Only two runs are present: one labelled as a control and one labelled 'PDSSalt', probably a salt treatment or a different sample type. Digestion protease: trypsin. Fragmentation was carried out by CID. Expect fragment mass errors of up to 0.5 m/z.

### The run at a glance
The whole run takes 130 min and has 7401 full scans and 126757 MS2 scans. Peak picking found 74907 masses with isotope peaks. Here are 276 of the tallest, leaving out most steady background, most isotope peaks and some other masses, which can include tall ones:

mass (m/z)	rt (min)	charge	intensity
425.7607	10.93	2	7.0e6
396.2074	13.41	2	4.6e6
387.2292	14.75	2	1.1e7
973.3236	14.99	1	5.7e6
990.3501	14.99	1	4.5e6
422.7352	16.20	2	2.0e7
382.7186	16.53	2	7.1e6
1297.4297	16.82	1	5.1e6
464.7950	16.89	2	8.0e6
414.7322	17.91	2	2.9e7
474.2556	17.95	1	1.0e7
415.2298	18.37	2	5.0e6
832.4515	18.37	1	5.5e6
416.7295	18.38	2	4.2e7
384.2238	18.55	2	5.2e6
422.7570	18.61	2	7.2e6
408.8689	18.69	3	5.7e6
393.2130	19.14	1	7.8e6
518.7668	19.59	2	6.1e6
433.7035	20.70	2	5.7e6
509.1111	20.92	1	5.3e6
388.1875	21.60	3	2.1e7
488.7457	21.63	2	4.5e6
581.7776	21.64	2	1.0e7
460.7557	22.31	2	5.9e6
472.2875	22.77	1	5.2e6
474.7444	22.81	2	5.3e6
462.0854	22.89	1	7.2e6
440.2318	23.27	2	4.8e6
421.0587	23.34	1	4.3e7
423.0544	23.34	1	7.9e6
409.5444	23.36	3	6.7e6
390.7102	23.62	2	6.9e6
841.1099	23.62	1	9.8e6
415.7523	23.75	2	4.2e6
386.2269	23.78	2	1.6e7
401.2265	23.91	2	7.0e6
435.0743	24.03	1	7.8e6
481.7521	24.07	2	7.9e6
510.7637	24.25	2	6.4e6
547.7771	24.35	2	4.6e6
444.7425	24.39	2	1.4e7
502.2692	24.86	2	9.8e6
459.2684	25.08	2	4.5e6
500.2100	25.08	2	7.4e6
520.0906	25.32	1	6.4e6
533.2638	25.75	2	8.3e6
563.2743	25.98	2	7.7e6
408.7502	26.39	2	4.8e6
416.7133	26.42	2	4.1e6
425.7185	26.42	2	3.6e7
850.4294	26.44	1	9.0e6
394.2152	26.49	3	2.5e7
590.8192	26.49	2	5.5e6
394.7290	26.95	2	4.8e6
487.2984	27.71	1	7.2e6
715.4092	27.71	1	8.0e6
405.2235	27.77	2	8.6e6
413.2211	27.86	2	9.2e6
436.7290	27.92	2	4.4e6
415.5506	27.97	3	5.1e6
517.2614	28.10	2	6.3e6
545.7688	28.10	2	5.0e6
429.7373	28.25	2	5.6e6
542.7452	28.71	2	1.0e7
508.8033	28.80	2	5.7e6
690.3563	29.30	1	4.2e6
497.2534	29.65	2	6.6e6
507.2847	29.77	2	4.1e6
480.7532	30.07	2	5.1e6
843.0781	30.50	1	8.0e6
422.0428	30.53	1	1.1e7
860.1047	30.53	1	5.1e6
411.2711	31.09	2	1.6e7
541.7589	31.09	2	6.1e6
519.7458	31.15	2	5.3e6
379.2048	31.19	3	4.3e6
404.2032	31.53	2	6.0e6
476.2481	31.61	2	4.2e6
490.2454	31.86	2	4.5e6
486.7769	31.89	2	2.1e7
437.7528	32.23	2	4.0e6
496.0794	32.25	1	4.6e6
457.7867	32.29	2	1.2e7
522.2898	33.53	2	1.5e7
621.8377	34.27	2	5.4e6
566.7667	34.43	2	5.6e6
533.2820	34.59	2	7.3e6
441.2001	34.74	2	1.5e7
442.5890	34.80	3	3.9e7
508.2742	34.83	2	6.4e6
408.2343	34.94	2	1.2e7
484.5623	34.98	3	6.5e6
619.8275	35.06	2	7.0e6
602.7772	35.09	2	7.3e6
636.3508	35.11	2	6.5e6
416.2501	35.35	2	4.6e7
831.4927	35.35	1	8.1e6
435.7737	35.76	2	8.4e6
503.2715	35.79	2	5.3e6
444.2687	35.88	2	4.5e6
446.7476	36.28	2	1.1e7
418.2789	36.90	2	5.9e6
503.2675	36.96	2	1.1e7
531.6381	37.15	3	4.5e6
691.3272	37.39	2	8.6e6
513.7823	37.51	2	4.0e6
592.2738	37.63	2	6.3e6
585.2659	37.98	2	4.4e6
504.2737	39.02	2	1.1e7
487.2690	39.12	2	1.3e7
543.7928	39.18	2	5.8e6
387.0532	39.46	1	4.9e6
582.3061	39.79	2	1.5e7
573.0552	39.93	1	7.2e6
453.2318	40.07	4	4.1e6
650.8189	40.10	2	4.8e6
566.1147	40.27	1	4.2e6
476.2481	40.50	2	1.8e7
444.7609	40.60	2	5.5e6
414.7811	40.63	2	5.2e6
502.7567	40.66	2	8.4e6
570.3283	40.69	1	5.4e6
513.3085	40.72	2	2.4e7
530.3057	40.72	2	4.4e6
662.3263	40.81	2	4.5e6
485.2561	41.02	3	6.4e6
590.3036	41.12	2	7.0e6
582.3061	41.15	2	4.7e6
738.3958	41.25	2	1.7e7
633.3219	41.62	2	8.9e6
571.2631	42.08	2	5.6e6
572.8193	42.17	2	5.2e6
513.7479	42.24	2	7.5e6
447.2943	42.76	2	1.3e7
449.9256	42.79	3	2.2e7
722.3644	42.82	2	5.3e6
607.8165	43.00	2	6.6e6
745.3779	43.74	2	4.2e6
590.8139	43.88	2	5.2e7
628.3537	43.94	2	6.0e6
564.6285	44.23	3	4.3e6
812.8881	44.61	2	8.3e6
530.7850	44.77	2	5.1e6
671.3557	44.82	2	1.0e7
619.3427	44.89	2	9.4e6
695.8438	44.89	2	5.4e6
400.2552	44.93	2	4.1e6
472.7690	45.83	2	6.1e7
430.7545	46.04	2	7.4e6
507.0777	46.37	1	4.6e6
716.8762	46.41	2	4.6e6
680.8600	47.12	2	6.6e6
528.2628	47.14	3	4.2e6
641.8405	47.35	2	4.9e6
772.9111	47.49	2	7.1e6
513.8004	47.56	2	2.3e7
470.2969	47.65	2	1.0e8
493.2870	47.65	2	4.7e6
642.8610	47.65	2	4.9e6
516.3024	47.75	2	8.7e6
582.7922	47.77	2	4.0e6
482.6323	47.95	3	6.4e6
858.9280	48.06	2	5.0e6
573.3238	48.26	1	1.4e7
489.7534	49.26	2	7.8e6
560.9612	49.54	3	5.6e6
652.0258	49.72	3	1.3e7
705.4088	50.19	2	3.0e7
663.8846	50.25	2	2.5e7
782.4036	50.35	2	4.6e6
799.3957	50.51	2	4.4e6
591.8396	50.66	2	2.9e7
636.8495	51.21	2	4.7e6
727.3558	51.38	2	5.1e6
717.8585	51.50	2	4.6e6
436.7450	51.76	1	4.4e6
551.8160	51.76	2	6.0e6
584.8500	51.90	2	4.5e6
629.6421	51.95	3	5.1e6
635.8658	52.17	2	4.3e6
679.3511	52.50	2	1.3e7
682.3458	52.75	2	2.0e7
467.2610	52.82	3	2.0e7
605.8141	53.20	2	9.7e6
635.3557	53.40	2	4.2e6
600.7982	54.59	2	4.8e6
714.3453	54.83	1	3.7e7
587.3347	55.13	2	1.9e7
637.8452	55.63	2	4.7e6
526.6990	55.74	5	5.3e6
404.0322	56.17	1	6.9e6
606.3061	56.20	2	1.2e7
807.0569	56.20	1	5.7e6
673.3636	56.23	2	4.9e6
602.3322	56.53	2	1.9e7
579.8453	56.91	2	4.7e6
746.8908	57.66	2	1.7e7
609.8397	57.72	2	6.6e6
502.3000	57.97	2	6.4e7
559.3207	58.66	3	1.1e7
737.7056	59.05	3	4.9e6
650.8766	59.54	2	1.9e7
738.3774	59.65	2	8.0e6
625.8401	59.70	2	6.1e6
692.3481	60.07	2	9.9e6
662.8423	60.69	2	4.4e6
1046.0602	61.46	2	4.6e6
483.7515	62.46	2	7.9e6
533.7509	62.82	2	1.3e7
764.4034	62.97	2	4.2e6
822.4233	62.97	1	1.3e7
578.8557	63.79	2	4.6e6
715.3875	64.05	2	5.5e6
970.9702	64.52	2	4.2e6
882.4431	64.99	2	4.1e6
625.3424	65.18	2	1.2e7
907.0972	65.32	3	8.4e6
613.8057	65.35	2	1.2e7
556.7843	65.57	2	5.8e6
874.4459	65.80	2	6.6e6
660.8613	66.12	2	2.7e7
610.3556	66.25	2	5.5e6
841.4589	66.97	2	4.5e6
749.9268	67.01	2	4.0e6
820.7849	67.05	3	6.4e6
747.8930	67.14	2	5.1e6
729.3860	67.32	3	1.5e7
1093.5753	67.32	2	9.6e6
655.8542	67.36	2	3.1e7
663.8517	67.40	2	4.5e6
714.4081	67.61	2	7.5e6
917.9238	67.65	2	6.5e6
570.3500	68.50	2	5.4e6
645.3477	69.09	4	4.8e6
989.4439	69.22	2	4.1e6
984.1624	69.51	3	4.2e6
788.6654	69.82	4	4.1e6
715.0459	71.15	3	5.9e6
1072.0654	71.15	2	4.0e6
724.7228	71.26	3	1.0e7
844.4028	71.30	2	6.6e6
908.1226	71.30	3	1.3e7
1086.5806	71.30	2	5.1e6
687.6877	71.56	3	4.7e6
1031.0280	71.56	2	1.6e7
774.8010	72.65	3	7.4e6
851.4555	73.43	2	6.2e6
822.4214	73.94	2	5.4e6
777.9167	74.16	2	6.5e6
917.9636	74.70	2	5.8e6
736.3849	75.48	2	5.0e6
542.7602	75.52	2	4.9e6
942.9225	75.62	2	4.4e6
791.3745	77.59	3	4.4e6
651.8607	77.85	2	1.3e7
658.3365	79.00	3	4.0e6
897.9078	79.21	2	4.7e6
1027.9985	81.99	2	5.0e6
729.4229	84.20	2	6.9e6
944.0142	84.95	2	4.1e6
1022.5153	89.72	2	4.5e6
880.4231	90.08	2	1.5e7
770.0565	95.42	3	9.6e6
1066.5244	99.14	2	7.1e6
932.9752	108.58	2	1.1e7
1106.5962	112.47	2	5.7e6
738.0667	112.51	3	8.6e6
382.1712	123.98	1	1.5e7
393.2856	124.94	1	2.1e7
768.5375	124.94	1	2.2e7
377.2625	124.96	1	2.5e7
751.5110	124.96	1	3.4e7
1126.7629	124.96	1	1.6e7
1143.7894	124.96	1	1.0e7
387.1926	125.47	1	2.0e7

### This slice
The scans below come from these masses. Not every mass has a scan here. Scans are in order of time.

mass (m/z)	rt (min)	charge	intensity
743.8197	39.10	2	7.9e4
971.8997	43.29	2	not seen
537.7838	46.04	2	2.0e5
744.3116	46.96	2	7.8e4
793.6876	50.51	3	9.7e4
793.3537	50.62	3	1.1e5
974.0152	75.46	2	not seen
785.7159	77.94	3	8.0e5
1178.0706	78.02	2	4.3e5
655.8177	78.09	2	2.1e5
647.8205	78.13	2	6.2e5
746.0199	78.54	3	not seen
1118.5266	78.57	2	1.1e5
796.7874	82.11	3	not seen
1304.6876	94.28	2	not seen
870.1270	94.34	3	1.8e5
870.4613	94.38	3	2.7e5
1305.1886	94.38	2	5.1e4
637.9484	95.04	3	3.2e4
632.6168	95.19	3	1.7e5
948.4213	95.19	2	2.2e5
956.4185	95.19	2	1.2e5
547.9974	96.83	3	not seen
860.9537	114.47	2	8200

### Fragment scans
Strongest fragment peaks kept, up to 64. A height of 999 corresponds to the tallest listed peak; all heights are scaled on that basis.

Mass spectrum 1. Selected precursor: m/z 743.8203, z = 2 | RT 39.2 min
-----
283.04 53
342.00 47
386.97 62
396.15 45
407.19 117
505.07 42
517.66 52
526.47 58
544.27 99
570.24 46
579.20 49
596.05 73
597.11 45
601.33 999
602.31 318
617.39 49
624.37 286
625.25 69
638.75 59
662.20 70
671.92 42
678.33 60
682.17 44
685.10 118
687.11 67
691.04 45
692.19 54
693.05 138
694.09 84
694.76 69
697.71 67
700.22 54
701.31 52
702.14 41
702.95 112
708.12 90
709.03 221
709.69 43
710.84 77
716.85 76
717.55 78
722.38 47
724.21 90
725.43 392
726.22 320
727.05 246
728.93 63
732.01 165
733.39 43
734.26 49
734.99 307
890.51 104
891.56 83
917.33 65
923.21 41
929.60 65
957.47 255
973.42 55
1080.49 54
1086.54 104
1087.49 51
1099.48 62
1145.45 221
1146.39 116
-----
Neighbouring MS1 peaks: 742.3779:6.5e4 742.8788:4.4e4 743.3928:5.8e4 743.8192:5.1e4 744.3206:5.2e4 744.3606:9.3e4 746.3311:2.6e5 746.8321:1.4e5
Hits: {"NGGIDTEDDYPYK": 0.90}
What each peak is: [(734.99, "precursor-H2O++"), (1145.45, "y9"), (685.10, "y5"), (407.19, "y3"), (1146.39, "y9 13C"), (917.33, "b9"), (1080.49, "b10"), (342.00, "b4"), (570.24, "y4")]

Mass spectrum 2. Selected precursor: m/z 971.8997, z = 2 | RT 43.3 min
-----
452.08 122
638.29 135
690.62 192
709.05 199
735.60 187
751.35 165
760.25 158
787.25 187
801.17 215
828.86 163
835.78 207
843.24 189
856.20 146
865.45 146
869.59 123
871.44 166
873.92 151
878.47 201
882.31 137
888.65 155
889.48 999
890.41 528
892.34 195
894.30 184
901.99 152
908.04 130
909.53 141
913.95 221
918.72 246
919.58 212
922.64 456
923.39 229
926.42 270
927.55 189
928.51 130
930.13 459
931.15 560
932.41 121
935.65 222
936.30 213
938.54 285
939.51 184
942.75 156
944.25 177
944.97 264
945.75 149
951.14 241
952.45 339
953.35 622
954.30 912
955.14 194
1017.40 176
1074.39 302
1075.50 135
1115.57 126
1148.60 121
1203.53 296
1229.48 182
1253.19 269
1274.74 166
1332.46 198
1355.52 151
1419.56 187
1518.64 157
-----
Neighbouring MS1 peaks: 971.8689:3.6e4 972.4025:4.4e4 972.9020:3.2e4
Hits: {"SSSYVSEEGSEYADNYR": 0.99}
What each peak is: [(930.13, "y7"), (1074.39, "y9"), (1203.53, "y10"), (926.42, "b9"), (801.17, "y6"), (1332.46, "y11"), (927.55, "b9 13C"), (1419.56, "y12"), (1017.40, "y8"), (1518.64, "y13"), (638.29, "y5"), (1075.50, "y9 13C"), (452.08, "y3")]

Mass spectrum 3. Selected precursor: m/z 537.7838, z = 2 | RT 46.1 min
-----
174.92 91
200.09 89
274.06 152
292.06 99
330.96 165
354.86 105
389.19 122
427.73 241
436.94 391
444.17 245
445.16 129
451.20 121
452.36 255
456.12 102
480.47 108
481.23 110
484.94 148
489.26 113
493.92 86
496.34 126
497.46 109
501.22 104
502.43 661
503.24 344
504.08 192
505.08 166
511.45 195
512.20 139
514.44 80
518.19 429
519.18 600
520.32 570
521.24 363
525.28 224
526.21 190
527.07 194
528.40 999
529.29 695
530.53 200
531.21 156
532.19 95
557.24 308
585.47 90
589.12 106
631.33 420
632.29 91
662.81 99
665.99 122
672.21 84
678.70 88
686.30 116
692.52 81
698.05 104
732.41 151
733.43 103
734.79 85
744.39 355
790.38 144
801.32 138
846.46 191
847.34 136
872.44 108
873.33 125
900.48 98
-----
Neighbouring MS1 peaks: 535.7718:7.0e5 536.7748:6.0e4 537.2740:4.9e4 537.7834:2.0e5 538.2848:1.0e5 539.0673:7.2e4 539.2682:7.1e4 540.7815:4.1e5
Hits: {"AMQLIEDVR": 0.99}
What each peak is: [(528.40, "precursor-H2O++"), (502.43, "y8++"), (518.19, "y4"), (631.33, "y5"), (436.94, "y7++"), (744.39, "y6"), (557.24, "b5"), (444.17, "b4"), (330.96, "b3"), (274.06, "y2"), (801.32, "b7"), (389.19, "y3"), (686.30, "b6"), (872.44, "y7"), (501.22, "y4-NH3"), (900.48, "b8"), (174.92, "y1 or a2"), (632.29, "y5 13C")]

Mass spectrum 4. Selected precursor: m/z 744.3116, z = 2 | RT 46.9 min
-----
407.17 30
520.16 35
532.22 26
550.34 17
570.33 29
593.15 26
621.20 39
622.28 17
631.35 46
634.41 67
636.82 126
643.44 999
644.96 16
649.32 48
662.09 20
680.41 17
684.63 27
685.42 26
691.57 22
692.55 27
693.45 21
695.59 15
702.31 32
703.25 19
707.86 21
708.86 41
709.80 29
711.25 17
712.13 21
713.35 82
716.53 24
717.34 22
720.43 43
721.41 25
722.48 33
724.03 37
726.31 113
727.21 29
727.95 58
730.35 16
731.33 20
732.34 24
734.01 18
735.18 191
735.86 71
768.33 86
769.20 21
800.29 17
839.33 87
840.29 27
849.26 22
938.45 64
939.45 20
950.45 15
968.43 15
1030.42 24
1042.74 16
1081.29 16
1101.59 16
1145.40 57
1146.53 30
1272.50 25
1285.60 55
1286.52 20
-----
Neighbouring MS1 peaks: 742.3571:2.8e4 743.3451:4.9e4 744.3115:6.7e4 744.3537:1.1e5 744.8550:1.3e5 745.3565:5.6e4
Compared with scan 1, the neutral mass is about 0.98 Da heavier. The peaks in common include scan 1's y3, y4 and y9.
Hits: {"N(deam)GGIDTEDDYPYK": 0.70, "anything else": 0.30}
What each peak is: [(735.18, "precursor-H2O++"), (1145.40, "y9"), (407.17, "y3"), (1146.53, "y9 13C"), (570.33, "y4"), (1030.42, "y8")]

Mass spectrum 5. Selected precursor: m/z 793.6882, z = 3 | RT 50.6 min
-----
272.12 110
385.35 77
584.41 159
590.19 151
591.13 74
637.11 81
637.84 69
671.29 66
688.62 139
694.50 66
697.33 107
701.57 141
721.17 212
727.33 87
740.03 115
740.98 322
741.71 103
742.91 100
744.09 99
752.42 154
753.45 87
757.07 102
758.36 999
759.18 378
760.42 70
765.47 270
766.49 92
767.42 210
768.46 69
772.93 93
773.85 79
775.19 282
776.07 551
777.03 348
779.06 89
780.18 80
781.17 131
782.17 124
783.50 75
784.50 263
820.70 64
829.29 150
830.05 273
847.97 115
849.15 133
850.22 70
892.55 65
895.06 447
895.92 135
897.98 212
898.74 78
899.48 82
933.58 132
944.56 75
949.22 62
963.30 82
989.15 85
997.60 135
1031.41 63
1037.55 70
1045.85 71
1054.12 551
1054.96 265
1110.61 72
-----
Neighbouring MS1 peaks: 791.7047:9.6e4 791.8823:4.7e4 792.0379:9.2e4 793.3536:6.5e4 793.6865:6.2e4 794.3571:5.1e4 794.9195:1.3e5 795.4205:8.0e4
Hits: {"SDC(cam)QVMQQQC(cam)C(cam)QQLAQIPR at M+1": 0.99}
What each peak is: [(1054.12, "b17++"), (895.06, "y14++"), (765.47, "y12++"), (721.17, "b6"), (897.98, "b14++"), (584.41, "y5"), (590.19, "b5"), (829.29, "y13++"), (701.57, "y11++"), (997.60, "b16++"), (849.15, "b7"), (933.58, "b15++"), (272.12, "y2"), (697.33, "y6"), (385.35, "y3"), (944.56, "y15++"), (591.13, "b5 13C"), (850.22, "b7 13C")]

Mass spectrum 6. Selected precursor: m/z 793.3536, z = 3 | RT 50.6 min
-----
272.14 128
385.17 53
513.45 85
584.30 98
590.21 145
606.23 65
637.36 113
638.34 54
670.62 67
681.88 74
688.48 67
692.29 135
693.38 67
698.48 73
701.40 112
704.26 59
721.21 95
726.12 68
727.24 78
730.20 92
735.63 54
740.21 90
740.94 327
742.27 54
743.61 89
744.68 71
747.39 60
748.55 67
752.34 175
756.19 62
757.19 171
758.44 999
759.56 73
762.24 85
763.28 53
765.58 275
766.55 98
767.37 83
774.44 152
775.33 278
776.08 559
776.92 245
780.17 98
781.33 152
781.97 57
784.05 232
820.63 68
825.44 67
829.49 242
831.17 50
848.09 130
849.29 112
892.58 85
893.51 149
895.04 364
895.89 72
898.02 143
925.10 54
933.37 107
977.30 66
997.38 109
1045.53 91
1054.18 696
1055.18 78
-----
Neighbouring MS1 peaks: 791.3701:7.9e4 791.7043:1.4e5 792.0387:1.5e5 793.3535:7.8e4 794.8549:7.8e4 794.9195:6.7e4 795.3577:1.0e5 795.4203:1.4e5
Hits: {"SDC(cam)QVMQQQC(cam)C(cam)QQLAQIPR": 0.99}
What each peak is: [(1054.18, "b17++"), (895.04, "y14++"), (765.58, "y12++"), (829.49, "y13++"), (590.21, "b5"), (898.02, "b14++"), (272.14, "y2"), (637.36, "y10++"), (701.40, "y11++"), (997.38, "b16++"), (933.37, "b15++"), (584.30, "y5"), (721.21, "b6"), (513.45, "y4"), (825.44, "y7"), (977.30, "b8"), (385.17, "y3")]

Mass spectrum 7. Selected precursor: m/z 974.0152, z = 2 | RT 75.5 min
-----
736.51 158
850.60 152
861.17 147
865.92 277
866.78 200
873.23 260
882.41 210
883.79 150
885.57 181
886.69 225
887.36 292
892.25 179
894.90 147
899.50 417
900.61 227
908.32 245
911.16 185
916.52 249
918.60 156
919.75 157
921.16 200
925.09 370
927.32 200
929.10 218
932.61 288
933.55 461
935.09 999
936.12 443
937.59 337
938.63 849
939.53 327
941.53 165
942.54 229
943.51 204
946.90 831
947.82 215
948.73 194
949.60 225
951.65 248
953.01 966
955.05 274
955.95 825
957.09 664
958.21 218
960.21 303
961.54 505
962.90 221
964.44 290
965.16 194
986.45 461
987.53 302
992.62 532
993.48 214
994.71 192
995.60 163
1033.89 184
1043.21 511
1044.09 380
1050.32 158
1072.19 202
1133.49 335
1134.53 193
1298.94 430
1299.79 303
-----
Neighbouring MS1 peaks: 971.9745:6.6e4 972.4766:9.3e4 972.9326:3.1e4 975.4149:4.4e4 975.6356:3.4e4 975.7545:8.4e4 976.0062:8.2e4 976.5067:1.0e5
Hits: {"LEVEGLTAFSPIDQASLR at M+1": 0.55, "anything else": 0.45}
What each peak is: [(986.45, "y9"), (899.50, "y8"), (1133.49, "y10"), (987.53, "y9 13C"), (964.44, "precursor-H2O++"), (900.61, "y8 13C"), (882.41, "y8-NH3"), (1134.53, "y10 13C")]

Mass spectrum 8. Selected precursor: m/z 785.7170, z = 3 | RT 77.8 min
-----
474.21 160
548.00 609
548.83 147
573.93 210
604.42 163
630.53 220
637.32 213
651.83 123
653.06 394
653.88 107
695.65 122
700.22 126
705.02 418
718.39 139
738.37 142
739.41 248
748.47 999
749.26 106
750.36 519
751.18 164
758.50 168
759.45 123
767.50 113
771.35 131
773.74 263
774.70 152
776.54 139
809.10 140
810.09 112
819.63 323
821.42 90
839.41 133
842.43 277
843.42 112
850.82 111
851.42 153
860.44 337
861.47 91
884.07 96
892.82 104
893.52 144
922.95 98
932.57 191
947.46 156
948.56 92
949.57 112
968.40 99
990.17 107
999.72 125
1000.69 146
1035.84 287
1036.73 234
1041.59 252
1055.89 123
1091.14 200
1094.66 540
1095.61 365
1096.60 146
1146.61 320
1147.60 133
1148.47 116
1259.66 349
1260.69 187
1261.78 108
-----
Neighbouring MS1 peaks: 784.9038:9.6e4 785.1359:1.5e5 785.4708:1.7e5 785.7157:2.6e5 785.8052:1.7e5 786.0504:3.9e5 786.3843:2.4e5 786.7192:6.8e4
Hits: {"SVAAELFAASPDDLETTYEAVR": 0.90}
What each peak is: [(748.47, "y13++"), (705.02, "y12++"), (860.44, "b9"), (819.63, "y15++"), (842.43, "b9-H2O"), (1041.59, "b20++"), (637.32, "y5"), (1091.14, "b21++"), (474.21, "y4"), (947.46, "b10"), (738.37, "y6"), (718.39, "b7"), (839.41, "y7"), (771.35, "b8-H2O"), (843.42, "b9-H2O 13C"), (949.57, "y17++"), (892.82, "y16++"), (968.40, "y8"), (948.56, "b10 13C"), (861.47, "b9 13C"), (821.42, "y7-H2O")]

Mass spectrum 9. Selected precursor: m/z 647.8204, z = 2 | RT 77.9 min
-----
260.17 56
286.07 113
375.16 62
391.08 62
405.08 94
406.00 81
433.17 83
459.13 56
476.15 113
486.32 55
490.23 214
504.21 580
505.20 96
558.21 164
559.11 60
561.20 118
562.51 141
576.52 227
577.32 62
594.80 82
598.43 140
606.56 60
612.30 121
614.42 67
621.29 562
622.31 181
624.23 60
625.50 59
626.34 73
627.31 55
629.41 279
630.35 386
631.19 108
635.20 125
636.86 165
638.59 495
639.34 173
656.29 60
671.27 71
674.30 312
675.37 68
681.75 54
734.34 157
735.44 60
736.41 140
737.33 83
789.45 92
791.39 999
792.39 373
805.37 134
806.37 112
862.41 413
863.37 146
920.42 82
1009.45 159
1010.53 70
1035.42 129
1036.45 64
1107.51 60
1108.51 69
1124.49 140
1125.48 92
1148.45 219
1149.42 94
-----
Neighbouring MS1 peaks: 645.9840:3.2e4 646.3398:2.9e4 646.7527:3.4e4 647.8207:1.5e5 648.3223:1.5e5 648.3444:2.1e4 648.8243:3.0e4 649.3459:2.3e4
Hits: {"GLDFAGLMDDIK": 0.99}
What each peak is: [(791.39, "y7"), (504.21, "b5"), (621.29, "y5"), (638.59, "precursor-H2O++"), (862.41, "y8"), (792.39, "y7 13C"), (674.30, "b7"), (1148.45, "b11"), (490.23, "y4"), (622.31, "y5 13C"), (1009.45, "y9"), (734.34, "y6"), (863.37, "y8 13C"), (1124.49, "y10"), (805.37, "b8"), (1035.42, "b10"), (561.20, "b6"), (286.07, "b3"), (476.15, "a5"), (505.20, "b5 13C"), (1149.42, "b11 13C"), (405.08, "a4"), (1125.48, "y10 13C"), (433.17, "b4"), (920.42, "b9"), (1010.53, "y9 13C"), (675.37, "b7 13C"), (1036.45, "b10 13C"), (375.16, "y3"), (735.44, "y6 13C"), (656.29, "b7-H2O"), (1107.51, "y10-NH3"), (260.17, "y2"), (486.32, "b5-H2O")]

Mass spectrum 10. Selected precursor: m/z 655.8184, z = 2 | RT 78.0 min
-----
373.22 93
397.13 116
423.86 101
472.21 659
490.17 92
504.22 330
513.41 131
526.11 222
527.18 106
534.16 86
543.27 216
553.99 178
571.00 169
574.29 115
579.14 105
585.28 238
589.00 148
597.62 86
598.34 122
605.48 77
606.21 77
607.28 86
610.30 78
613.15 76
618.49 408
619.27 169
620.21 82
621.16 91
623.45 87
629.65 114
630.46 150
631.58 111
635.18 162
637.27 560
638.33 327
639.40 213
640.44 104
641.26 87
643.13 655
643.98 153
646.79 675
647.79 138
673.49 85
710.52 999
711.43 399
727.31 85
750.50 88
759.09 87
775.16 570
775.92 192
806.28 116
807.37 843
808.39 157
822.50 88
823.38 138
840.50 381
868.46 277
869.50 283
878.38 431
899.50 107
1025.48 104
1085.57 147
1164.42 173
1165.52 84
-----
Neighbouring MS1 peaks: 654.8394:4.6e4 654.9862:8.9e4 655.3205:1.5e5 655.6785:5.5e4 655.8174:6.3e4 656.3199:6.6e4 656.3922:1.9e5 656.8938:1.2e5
Against scan 9, this peptide measures about 16.00 Da heavier. Recurring here: that scan's b5 and y4. Moved by the same mass: that scan's b11 to 1164.42, y5 to 637.27, y7 to 807.37, y8 to 878.38, y9 to 1025.48.
Hits: {"GLDFAGLM(ox)DDIK": 0.99}
What each peak is: [(807.37, "y7"), (646.79, "precursor-H2O++"), (472.21, "y4-H2O"), (637.27, "y5"), (878.38, "y8"), (504.22, "b5"), (543.27, "b6-H2O"), (1164.42, "b11"), (808.39, "y7 13C"), (513.41, "y9++"), (1025.48, "y9"), (490.17, "y4"), (1165.52, "b11 13C")]

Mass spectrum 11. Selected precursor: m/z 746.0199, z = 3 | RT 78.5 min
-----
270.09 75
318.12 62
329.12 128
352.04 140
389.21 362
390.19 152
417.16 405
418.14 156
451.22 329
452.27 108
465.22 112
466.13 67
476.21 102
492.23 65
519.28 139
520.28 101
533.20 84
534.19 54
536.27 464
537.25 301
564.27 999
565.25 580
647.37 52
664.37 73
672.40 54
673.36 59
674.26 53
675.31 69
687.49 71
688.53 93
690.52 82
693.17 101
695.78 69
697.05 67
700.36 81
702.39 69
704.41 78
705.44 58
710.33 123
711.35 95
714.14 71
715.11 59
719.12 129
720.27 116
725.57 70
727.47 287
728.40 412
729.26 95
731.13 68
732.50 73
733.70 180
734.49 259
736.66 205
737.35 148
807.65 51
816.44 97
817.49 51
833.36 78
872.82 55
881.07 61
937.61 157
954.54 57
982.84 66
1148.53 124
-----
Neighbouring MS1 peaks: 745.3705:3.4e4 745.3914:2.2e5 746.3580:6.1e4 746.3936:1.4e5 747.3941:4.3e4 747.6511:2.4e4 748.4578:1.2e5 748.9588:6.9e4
Hits: {"GTLGYLDPEYYMTQQLSEK": 0.99}
What each peak is: [(564.27, "y9++"), (417.16, "y7++"), (937.61, "b16++"), (329.12, "b4"), (710.33, "y11++"), (476.21, "y4"), (816.44, "y13++ or y7-NH3"), (833.36, "y7"), (732.50, "y6"), (492.23, "b5"), (881.07, "b15++"), (954.54, "y15++"), (872.82, "y14++")]

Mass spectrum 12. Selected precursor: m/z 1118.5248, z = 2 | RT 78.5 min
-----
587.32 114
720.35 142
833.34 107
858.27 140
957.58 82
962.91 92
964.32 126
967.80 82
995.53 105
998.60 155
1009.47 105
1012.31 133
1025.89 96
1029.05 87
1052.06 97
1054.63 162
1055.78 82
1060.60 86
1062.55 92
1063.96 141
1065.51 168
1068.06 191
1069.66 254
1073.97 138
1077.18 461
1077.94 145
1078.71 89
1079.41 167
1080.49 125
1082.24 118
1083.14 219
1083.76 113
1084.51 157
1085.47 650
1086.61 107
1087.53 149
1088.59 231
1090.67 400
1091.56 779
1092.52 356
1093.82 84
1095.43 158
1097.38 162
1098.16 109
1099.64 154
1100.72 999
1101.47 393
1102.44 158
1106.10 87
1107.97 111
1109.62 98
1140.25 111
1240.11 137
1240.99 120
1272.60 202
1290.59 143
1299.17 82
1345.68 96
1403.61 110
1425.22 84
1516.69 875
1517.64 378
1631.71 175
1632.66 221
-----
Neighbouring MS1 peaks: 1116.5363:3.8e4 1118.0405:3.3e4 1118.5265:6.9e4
Hits: {"GTLGYLDPEYYMTQQLSEK": 0.80, "GTLGYLDPEYYMSQQLTEK": 0.10}
Different peptides fit this precursor.
What each peak is (best match): [(1516.69, "y12"), (1091.56, "b10-H2O"), (1517.64, "y12 13C"), (1092.52, "b10-H2O 13C"), (1632.66, "b14"), (1272.60, "b11"), (1631.71, "y13"), (1290.59, "y10"), (720.35, "b7"), (964.32, "y8"), (587.32, "b6-H2O or y5-NH3"), (1403.61, "b12"), (833.34, "y7")]

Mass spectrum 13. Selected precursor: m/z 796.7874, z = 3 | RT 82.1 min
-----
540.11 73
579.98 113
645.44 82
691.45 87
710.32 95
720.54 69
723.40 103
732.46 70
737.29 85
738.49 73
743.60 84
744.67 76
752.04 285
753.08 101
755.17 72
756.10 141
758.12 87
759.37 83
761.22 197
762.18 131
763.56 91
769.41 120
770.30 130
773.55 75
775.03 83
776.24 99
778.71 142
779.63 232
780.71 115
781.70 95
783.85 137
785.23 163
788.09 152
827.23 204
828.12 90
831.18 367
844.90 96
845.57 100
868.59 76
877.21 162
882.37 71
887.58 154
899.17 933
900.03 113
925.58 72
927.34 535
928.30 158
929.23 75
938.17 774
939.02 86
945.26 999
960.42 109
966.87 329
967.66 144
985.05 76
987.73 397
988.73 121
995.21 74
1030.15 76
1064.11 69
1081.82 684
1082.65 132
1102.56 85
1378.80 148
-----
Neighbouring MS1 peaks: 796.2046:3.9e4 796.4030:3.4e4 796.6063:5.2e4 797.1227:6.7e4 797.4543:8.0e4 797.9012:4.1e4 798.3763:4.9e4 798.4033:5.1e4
Hits: {"LLGMVTIASGGVMPNIHNLLLPK": 0.90}
What each peak is: [(938.17, "y18++"), (1081.82, "y21++"), (987.73, "y19++"), (831.18, "y16++"), (752.04, "y14++"), (887.58, "y17++"), (579.98, "y10++"), (960.42, "b19++"), (723.40, "y13++"), (759.37, "y22+++"), (645.44, "y11++"), (868.59, "b9-H2O"), (925.58, "b10-H2O"), (1064.11, "b21-H2O++")]

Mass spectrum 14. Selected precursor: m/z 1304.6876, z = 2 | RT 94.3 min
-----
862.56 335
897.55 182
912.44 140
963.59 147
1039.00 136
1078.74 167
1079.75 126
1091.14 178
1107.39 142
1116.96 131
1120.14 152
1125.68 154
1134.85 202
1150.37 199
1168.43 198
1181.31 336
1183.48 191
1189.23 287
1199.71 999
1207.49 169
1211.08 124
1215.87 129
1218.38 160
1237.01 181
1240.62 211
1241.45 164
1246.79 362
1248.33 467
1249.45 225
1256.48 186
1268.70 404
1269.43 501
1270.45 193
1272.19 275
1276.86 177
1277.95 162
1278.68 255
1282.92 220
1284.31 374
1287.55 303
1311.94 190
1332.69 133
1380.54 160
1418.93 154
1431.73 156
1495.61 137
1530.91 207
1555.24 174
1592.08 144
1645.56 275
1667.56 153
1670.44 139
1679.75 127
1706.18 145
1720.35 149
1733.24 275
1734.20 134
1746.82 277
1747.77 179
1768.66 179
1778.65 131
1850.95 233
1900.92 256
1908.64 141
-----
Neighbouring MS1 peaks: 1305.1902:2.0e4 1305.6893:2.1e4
Hits: {"LPPPVLQFADVTFGYTPDNLIYK": 0.90}
What each peak is: [(1199.71, "y21++"), (1248.33, "y22++"), (862.56, "y7"), (1746.82, "b16"), (1645.56, "y14 or b15"), (1278.68, "b12"), (1530.91, "y13"), (1183.48, "y10"), (1747.77, "b16 13C"), (1078.74, "b10"), (1431.73, "y12"), (963.59, "b9 or y8"), (1079.75, "b10 13C")]

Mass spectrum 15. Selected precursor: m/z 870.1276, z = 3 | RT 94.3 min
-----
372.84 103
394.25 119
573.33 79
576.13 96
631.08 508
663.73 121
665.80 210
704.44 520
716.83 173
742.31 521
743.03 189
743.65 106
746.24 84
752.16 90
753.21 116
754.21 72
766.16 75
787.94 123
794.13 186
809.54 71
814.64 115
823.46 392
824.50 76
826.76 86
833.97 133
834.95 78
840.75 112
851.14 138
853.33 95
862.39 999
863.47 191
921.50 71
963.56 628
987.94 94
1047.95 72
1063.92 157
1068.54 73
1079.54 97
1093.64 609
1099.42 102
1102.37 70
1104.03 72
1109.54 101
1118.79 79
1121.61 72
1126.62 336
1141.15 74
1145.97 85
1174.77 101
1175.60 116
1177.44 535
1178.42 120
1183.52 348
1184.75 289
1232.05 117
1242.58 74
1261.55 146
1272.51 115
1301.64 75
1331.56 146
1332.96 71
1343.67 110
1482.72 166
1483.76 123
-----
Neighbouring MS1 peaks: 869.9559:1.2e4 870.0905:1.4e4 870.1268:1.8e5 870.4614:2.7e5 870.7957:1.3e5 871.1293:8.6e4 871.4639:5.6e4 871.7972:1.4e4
Hits: {"LPPPVLQFADVTFGYTPDNLIYK": 0.90}
What each peak is: [(862.39, "y7"), (963.56, "y8 or b9"), (1093.64, "b20++"), (1177.44, "b11"), (742.31, "b14++"), (704.44, "b13-H2O++"), (631.08, "b12-H2O++"), (823.46, "y14++ or b15++"), (1183.52, "y10"), (1126.62, "y9"), (665.80, "y11++"), (863.47, "y7 13C"), (716.83, "y12++"), (1482.72, "b14"), (1483.76, "b14 13C"), (1178.42, "b11 13C"), (1232.05, "b22++"), (1109.54, "y9-NH3"), (766.16, "y13++"), (1141.15, "b21-H2O++"), (1102.37, "y19++")]

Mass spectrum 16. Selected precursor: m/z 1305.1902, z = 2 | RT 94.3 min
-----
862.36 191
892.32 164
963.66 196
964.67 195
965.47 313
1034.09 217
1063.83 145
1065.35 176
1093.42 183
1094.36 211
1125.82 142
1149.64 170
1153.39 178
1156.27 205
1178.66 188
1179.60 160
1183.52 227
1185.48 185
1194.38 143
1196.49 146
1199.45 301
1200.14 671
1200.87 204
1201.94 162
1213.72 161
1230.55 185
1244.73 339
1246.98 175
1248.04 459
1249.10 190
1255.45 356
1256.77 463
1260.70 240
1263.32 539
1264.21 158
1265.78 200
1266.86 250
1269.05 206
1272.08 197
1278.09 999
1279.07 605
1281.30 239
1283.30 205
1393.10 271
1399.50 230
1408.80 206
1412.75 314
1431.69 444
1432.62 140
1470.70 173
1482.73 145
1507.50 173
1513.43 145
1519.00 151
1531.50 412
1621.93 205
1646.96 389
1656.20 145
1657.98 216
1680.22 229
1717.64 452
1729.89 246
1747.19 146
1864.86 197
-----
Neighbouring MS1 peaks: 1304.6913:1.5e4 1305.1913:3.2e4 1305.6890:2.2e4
Hits: {"LPPPVLQFADVTFGYTPDNLIYK at M+1": 0.70, "anything else": 0.30}
What each peak is: [(1248.04, "y22++"), (1431.69, "y12"), (1199.45, "y21++"), (1729.89, "b16-NH3"), (1260.70, "b12-H2O"), (1183.52, "y10"), (1408.80, "b13-NH3"), (963.66, "b9 or y8"), (862.36, "y7"), (892.32, "b8"), (1482.73, "b14"), (1432.62, "y12 13C")]

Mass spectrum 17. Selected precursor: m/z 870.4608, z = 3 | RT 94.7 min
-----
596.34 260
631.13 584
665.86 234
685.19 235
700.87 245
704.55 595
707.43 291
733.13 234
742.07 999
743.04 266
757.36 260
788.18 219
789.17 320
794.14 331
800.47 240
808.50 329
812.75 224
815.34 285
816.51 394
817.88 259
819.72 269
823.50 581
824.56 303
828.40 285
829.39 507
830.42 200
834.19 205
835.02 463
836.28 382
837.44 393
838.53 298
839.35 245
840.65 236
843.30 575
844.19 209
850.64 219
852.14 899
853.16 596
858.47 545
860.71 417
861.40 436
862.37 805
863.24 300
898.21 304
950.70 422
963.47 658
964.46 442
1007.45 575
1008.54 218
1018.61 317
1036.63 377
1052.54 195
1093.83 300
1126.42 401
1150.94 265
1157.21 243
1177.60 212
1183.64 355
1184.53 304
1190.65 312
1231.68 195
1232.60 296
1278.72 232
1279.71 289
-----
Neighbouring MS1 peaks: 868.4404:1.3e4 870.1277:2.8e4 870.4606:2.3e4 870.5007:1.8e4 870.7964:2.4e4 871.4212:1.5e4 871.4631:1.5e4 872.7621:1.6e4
Hits: {"LPPPVLQFADVTFGYTPDNLIYK at M+1": 0.90}
What each peak is: [(742.07, "b14++"), (862.37, "y7"), (963.47, "y8 or b9"), (823.50, "y14++ or b15++"), (1126.42, "y9"), (1183.64, "y10"), (1184.53, "y10 13C"), (863.24, "y7 13C"), (707.43, "y12-H2O++"), (1150.94, "y20++"), (665.86, "y11++"), (1278.72, "b12"), (1177.60, "b11"), (1231.68, "b22++")]

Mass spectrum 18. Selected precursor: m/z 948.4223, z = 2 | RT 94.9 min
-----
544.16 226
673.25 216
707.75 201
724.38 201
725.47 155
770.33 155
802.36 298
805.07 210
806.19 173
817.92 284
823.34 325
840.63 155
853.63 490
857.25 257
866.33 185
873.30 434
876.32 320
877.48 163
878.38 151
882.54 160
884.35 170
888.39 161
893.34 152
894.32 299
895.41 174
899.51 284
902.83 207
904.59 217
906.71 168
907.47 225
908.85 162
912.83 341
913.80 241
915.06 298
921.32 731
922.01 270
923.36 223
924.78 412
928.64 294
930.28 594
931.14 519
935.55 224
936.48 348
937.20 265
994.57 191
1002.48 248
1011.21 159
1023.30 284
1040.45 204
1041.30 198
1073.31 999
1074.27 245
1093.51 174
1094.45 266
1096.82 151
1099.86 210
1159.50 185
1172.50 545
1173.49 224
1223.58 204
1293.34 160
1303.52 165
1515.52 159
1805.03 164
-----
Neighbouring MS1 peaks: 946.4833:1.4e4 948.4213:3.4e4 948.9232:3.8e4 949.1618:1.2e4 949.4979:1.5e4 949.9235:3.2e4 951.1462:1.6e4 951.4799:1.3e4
Hits: {"SYVDQMVAEAEEYFSK": 0.99}
What each peak is: [(1073.31, "y9"), (1172.50, "y10"), (873.30, "y7"), (823.34, "b7"), (876.32, "b8-H2O"), (894.32, "b8"), (802.36, "y6"), (1023.30, "b9"), (1094.45, "b10"), (1002.48, "y8"), (1074.27, "y9 13C"), (544.16, "y4"), (1173.49, "y10 13C"), (673.25, "y5"), (1223.58, "b11"), (724.38, "b6"), (866.33, "a8"), (895.41, "b8 13C"), (1303.52, "y11"), (877.48, "b8-H2O 13C"), (1515.52, "b13")]

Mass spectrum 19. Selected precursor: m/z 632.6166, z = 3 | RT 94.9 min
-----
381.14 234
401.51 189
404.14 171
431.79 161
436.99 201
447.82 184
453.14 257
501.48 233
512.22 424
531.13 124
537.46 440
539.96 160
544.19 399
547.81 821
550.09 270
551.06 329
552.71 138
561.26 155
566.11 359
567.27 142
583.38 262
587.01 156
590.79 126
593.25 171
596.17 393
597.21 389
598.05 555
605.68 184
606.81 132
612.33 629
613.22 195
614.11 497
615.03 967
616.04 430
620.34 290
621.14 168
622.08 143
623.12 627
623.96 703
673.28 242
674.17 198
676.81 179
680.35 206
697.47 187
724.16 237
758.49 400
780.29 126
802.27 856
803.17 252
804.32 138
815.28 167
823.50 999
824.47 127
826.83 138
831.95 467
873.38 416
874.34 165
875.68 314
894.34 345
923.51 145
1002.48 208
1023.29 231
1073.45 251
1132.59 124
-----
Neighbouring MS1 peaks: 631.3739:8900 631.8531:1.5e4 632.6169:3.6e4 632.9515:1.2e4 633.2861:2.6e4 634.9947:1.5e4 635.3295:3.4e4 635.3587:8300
Same neutral mass as scan 18, at another charge and at about the same time. The peaks in common include that scan's b8, b9, y4, y5, y6, y7, y8 and y9.
Hits: {"SYVDQMVAEAEEYFSK": 0.99}
What each peak is: [(823.50, "y14++"), (802.27, "y6"), (547.81, "b10++"), (612.33, "b11++"), (831.95, "b14++"), (537.46, "y9++"), (512.22, "b9++"), (873.38, "y7"), (758.49, "b13++"), (544.19, "y4"), (894.34, "b8"), (875.68, "b15++"), (803.17, "y6 13C"), (1073.45, "y9"), (673.28, "y5"), (724.16, "b6"), (381.14, "y3"), (1023.29, "b9"), (1002.48, "y8"), (447.82, "b8++"), (676.81, "b12++"), (593.25, "b5"), (874.34, "y7 13C"), (587.01, "y10++")]

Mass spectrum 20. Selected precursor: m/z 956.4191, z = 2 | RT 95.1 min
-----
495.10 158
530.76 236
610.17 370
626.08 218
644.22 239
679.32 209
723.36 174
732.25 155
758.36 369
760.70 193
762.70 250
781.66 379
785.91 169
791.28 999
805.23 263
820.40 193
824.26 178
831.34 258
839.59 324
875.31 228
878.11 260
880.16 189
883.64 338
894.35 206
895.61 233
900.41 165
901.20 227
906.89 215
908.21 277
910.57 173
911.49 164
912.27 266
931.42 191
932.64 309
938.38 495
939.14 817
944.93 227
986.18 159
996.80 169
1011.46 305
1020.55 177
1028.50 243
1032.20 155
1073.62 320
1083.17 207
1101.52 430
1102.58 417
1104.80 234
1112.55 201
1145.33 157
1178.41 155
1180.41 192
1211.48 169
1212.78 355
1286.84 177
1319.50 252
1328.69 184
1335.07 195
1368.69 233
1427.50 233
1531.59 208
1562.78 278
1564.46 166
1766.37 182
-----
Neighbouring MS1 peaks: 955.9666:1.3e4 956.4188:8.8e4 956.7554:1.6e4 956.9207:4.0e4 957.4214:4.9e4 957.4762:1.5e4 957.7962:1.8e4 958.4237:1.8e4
Relative to scan 18, the neutral mass is about 15.99 Da heavier. Recurring here: that scan's y9. Shifted by that mass: that scan's b7 to 839.59, b8 to 910.57, b13 to 1531.59, y11 to 1319.50.
Hits: {"SYVDQM(ox)VAEAEEYFSK": 0.90}
What each peak is: [(839.59, "b7"), (1073.62, "y9"), (1562.78, "y13"), (1319.50, "y11"), (1368.69, "b12"), (1531.59, "b13"), (723.36, "b6-NH3"), (910.57, "b8")]

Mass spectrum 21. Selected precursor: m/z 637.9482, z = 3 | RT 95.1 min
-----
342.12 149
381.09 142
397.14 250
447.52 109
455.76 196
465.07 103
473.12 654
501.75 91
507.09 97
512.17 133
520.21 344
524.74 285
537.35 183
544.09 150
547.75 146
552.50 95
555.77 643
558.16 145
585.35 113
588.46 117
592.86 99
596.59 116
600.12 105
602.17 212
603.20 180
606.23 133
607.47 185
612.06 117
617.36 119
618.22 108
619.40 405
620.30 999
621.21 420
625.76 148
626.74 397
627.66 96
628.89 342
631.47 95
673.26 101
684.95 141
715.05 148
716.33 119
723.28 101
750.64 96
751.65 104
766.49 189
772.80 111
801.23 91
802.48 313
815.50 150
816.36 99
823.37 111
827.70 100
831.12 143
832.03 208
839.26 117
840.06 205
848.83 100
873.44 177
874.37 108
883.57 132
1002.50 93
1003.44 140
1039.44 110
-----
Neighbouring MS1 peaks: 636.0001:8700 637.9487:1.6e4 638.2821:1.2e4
Relative to scan 18, the neutral mass is about 15.99 Da heavier. Recurring here: scan 18's y5, y6, y7 and y8. Moved by the same mass: that scan's b7 to 839.26, b9 to 1039.44.
Hits: {"SYVDQM(ox)VAEAEEYFSK": 0.90}
What each peak is: [(620.30, "b11++"), (555.77, "b10++"), (520.21, "b9++"), (802.48, "y6"), (840.06, "b14++"), (455.76, "b8++"), (766.49, "b13++"), (537.35, "y9++"), (873.44, "y7"), (381.09, "y3"), (684.95, "b12++"), (883.57, "b15++"), (839.26, "b7"), (1039.44, "b9"), (874.37, "y7 13C"), (723.28, "b6-NH3"), (673.26, "y5"), (1002.50, "y8"), (501.75, "y8++")]

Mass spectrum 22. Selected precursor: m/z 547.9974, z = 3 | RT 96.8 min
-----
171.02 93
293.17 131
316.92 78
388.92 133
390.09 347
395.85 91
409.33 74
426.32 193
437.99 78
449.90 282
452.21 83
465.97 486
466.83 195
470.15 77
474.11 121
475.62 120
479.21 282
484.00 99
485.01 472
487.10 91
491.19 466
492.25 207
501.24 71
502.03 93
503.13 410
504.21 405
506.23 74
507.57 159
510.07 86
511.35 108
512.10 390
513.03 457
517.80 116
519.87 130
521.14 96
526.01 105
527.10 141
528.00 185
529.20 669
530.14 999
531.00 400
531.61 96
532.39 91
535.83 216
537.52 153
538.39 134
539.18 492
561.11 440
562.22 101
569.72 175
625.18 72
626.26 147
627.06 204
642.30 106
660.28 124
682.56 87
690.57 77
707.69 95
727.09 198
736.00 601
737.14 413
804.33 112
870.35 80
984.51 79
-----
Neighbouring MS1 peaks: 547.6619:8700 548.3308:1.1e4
Hits: none found

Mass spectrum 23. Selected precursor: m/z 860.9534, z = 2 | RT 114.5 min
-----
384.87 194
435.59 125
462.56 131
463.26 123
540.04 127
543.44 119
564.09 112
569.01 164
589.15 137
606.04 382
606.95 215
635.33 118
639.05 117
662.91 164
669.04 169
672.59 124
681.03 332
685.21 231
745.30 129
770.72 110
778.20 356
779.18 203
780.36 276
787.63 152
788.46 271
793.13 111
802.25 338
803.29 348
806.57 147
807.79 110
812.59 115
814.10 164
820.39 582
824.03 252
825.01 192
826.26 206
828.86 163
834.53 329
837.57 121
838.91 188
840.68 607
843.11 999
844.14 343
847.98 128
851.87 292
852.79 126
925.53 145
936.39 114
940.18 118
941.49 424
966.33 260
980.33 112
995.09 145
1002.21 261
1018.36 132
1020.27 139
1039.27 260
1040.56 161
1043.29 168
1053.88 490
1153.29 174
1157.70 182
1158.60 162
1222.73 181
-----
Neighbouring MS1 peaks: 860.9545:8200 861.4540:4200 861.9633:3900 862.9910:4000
Hits: {"(pyro)-QTLLELVDYVTSATGK": 0.90}
What each peak is: [(941.49, "y9"), (681.03, "b6"), (851.87, "precursor-H2O++"), (780.36, "b7"), (826.26, "y8"), (1157.70, "b10"), (1158.60, "b10 13C"), (1040.56, "y10 or b9-H2O"), (463.26, "y5"), (564.09, "y6")]

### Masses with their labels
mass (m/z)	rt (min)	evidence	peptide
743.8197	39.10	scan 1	NGGIDTEDDYPYK
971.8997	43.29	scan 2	SSSYVSEEGSEYADNYR
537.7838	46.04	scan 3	AMQLIEDVR
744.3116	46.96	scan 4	N(deam)GGIDTEDDYPYK (uncertain)
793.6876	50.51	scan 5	SDC(cam)QVMQQQC(cam)C(cam)QQLAQIPR at M+1
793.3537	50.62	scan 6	SDC(cam)QVMQQQC(cam)C(cam)QQLAQIPR
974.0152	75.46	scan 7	LEVEGLTAFSPIDQASLR at M+1 (uncertain)
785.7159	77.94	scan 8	SVAAELFAASPDDLETTYEAVR
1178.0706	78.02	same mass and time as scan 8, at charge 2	SVAAELFAASPDDLETTYEAVR
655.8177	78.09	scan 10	GLDFAGLM(ox)DDIK
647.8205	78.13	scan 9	GLDFAGLMDDIK
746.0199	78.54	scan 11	GTLGYLDPEYYMTQQLSEK
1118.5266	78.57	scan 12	GTLGYLDPEYYMTQQLSEK (uncertain)
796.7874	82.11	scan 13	LLGMVTIASGGVMPNIHNLLLPK
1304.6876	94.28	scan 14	LPPPVLQFADVTFGYTPDNLIYK
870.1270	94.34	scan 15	LPPPVLQFADVTFGYTPDNLIYK
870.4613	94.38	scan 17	LPPPVLQFADVTFGYTPDNLIYK at M+1
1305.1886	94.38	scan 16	LPPPVLQFADVTFGYTPDNLIYK at M+1 (uncertain)
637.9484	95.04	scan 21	SYVDQM(ox)VAEAEEYFSK
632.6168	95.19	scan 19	SYVDQMVAEAEEYFSK
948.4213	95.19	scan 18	SYVDQMVAEAEEYFSK
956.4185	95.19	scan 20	SYVDQM(ox)VAEAEEYFSK
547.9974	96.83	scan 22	unassigned
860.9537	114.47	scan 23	(pyro)-QTLLELVDYVTSATGK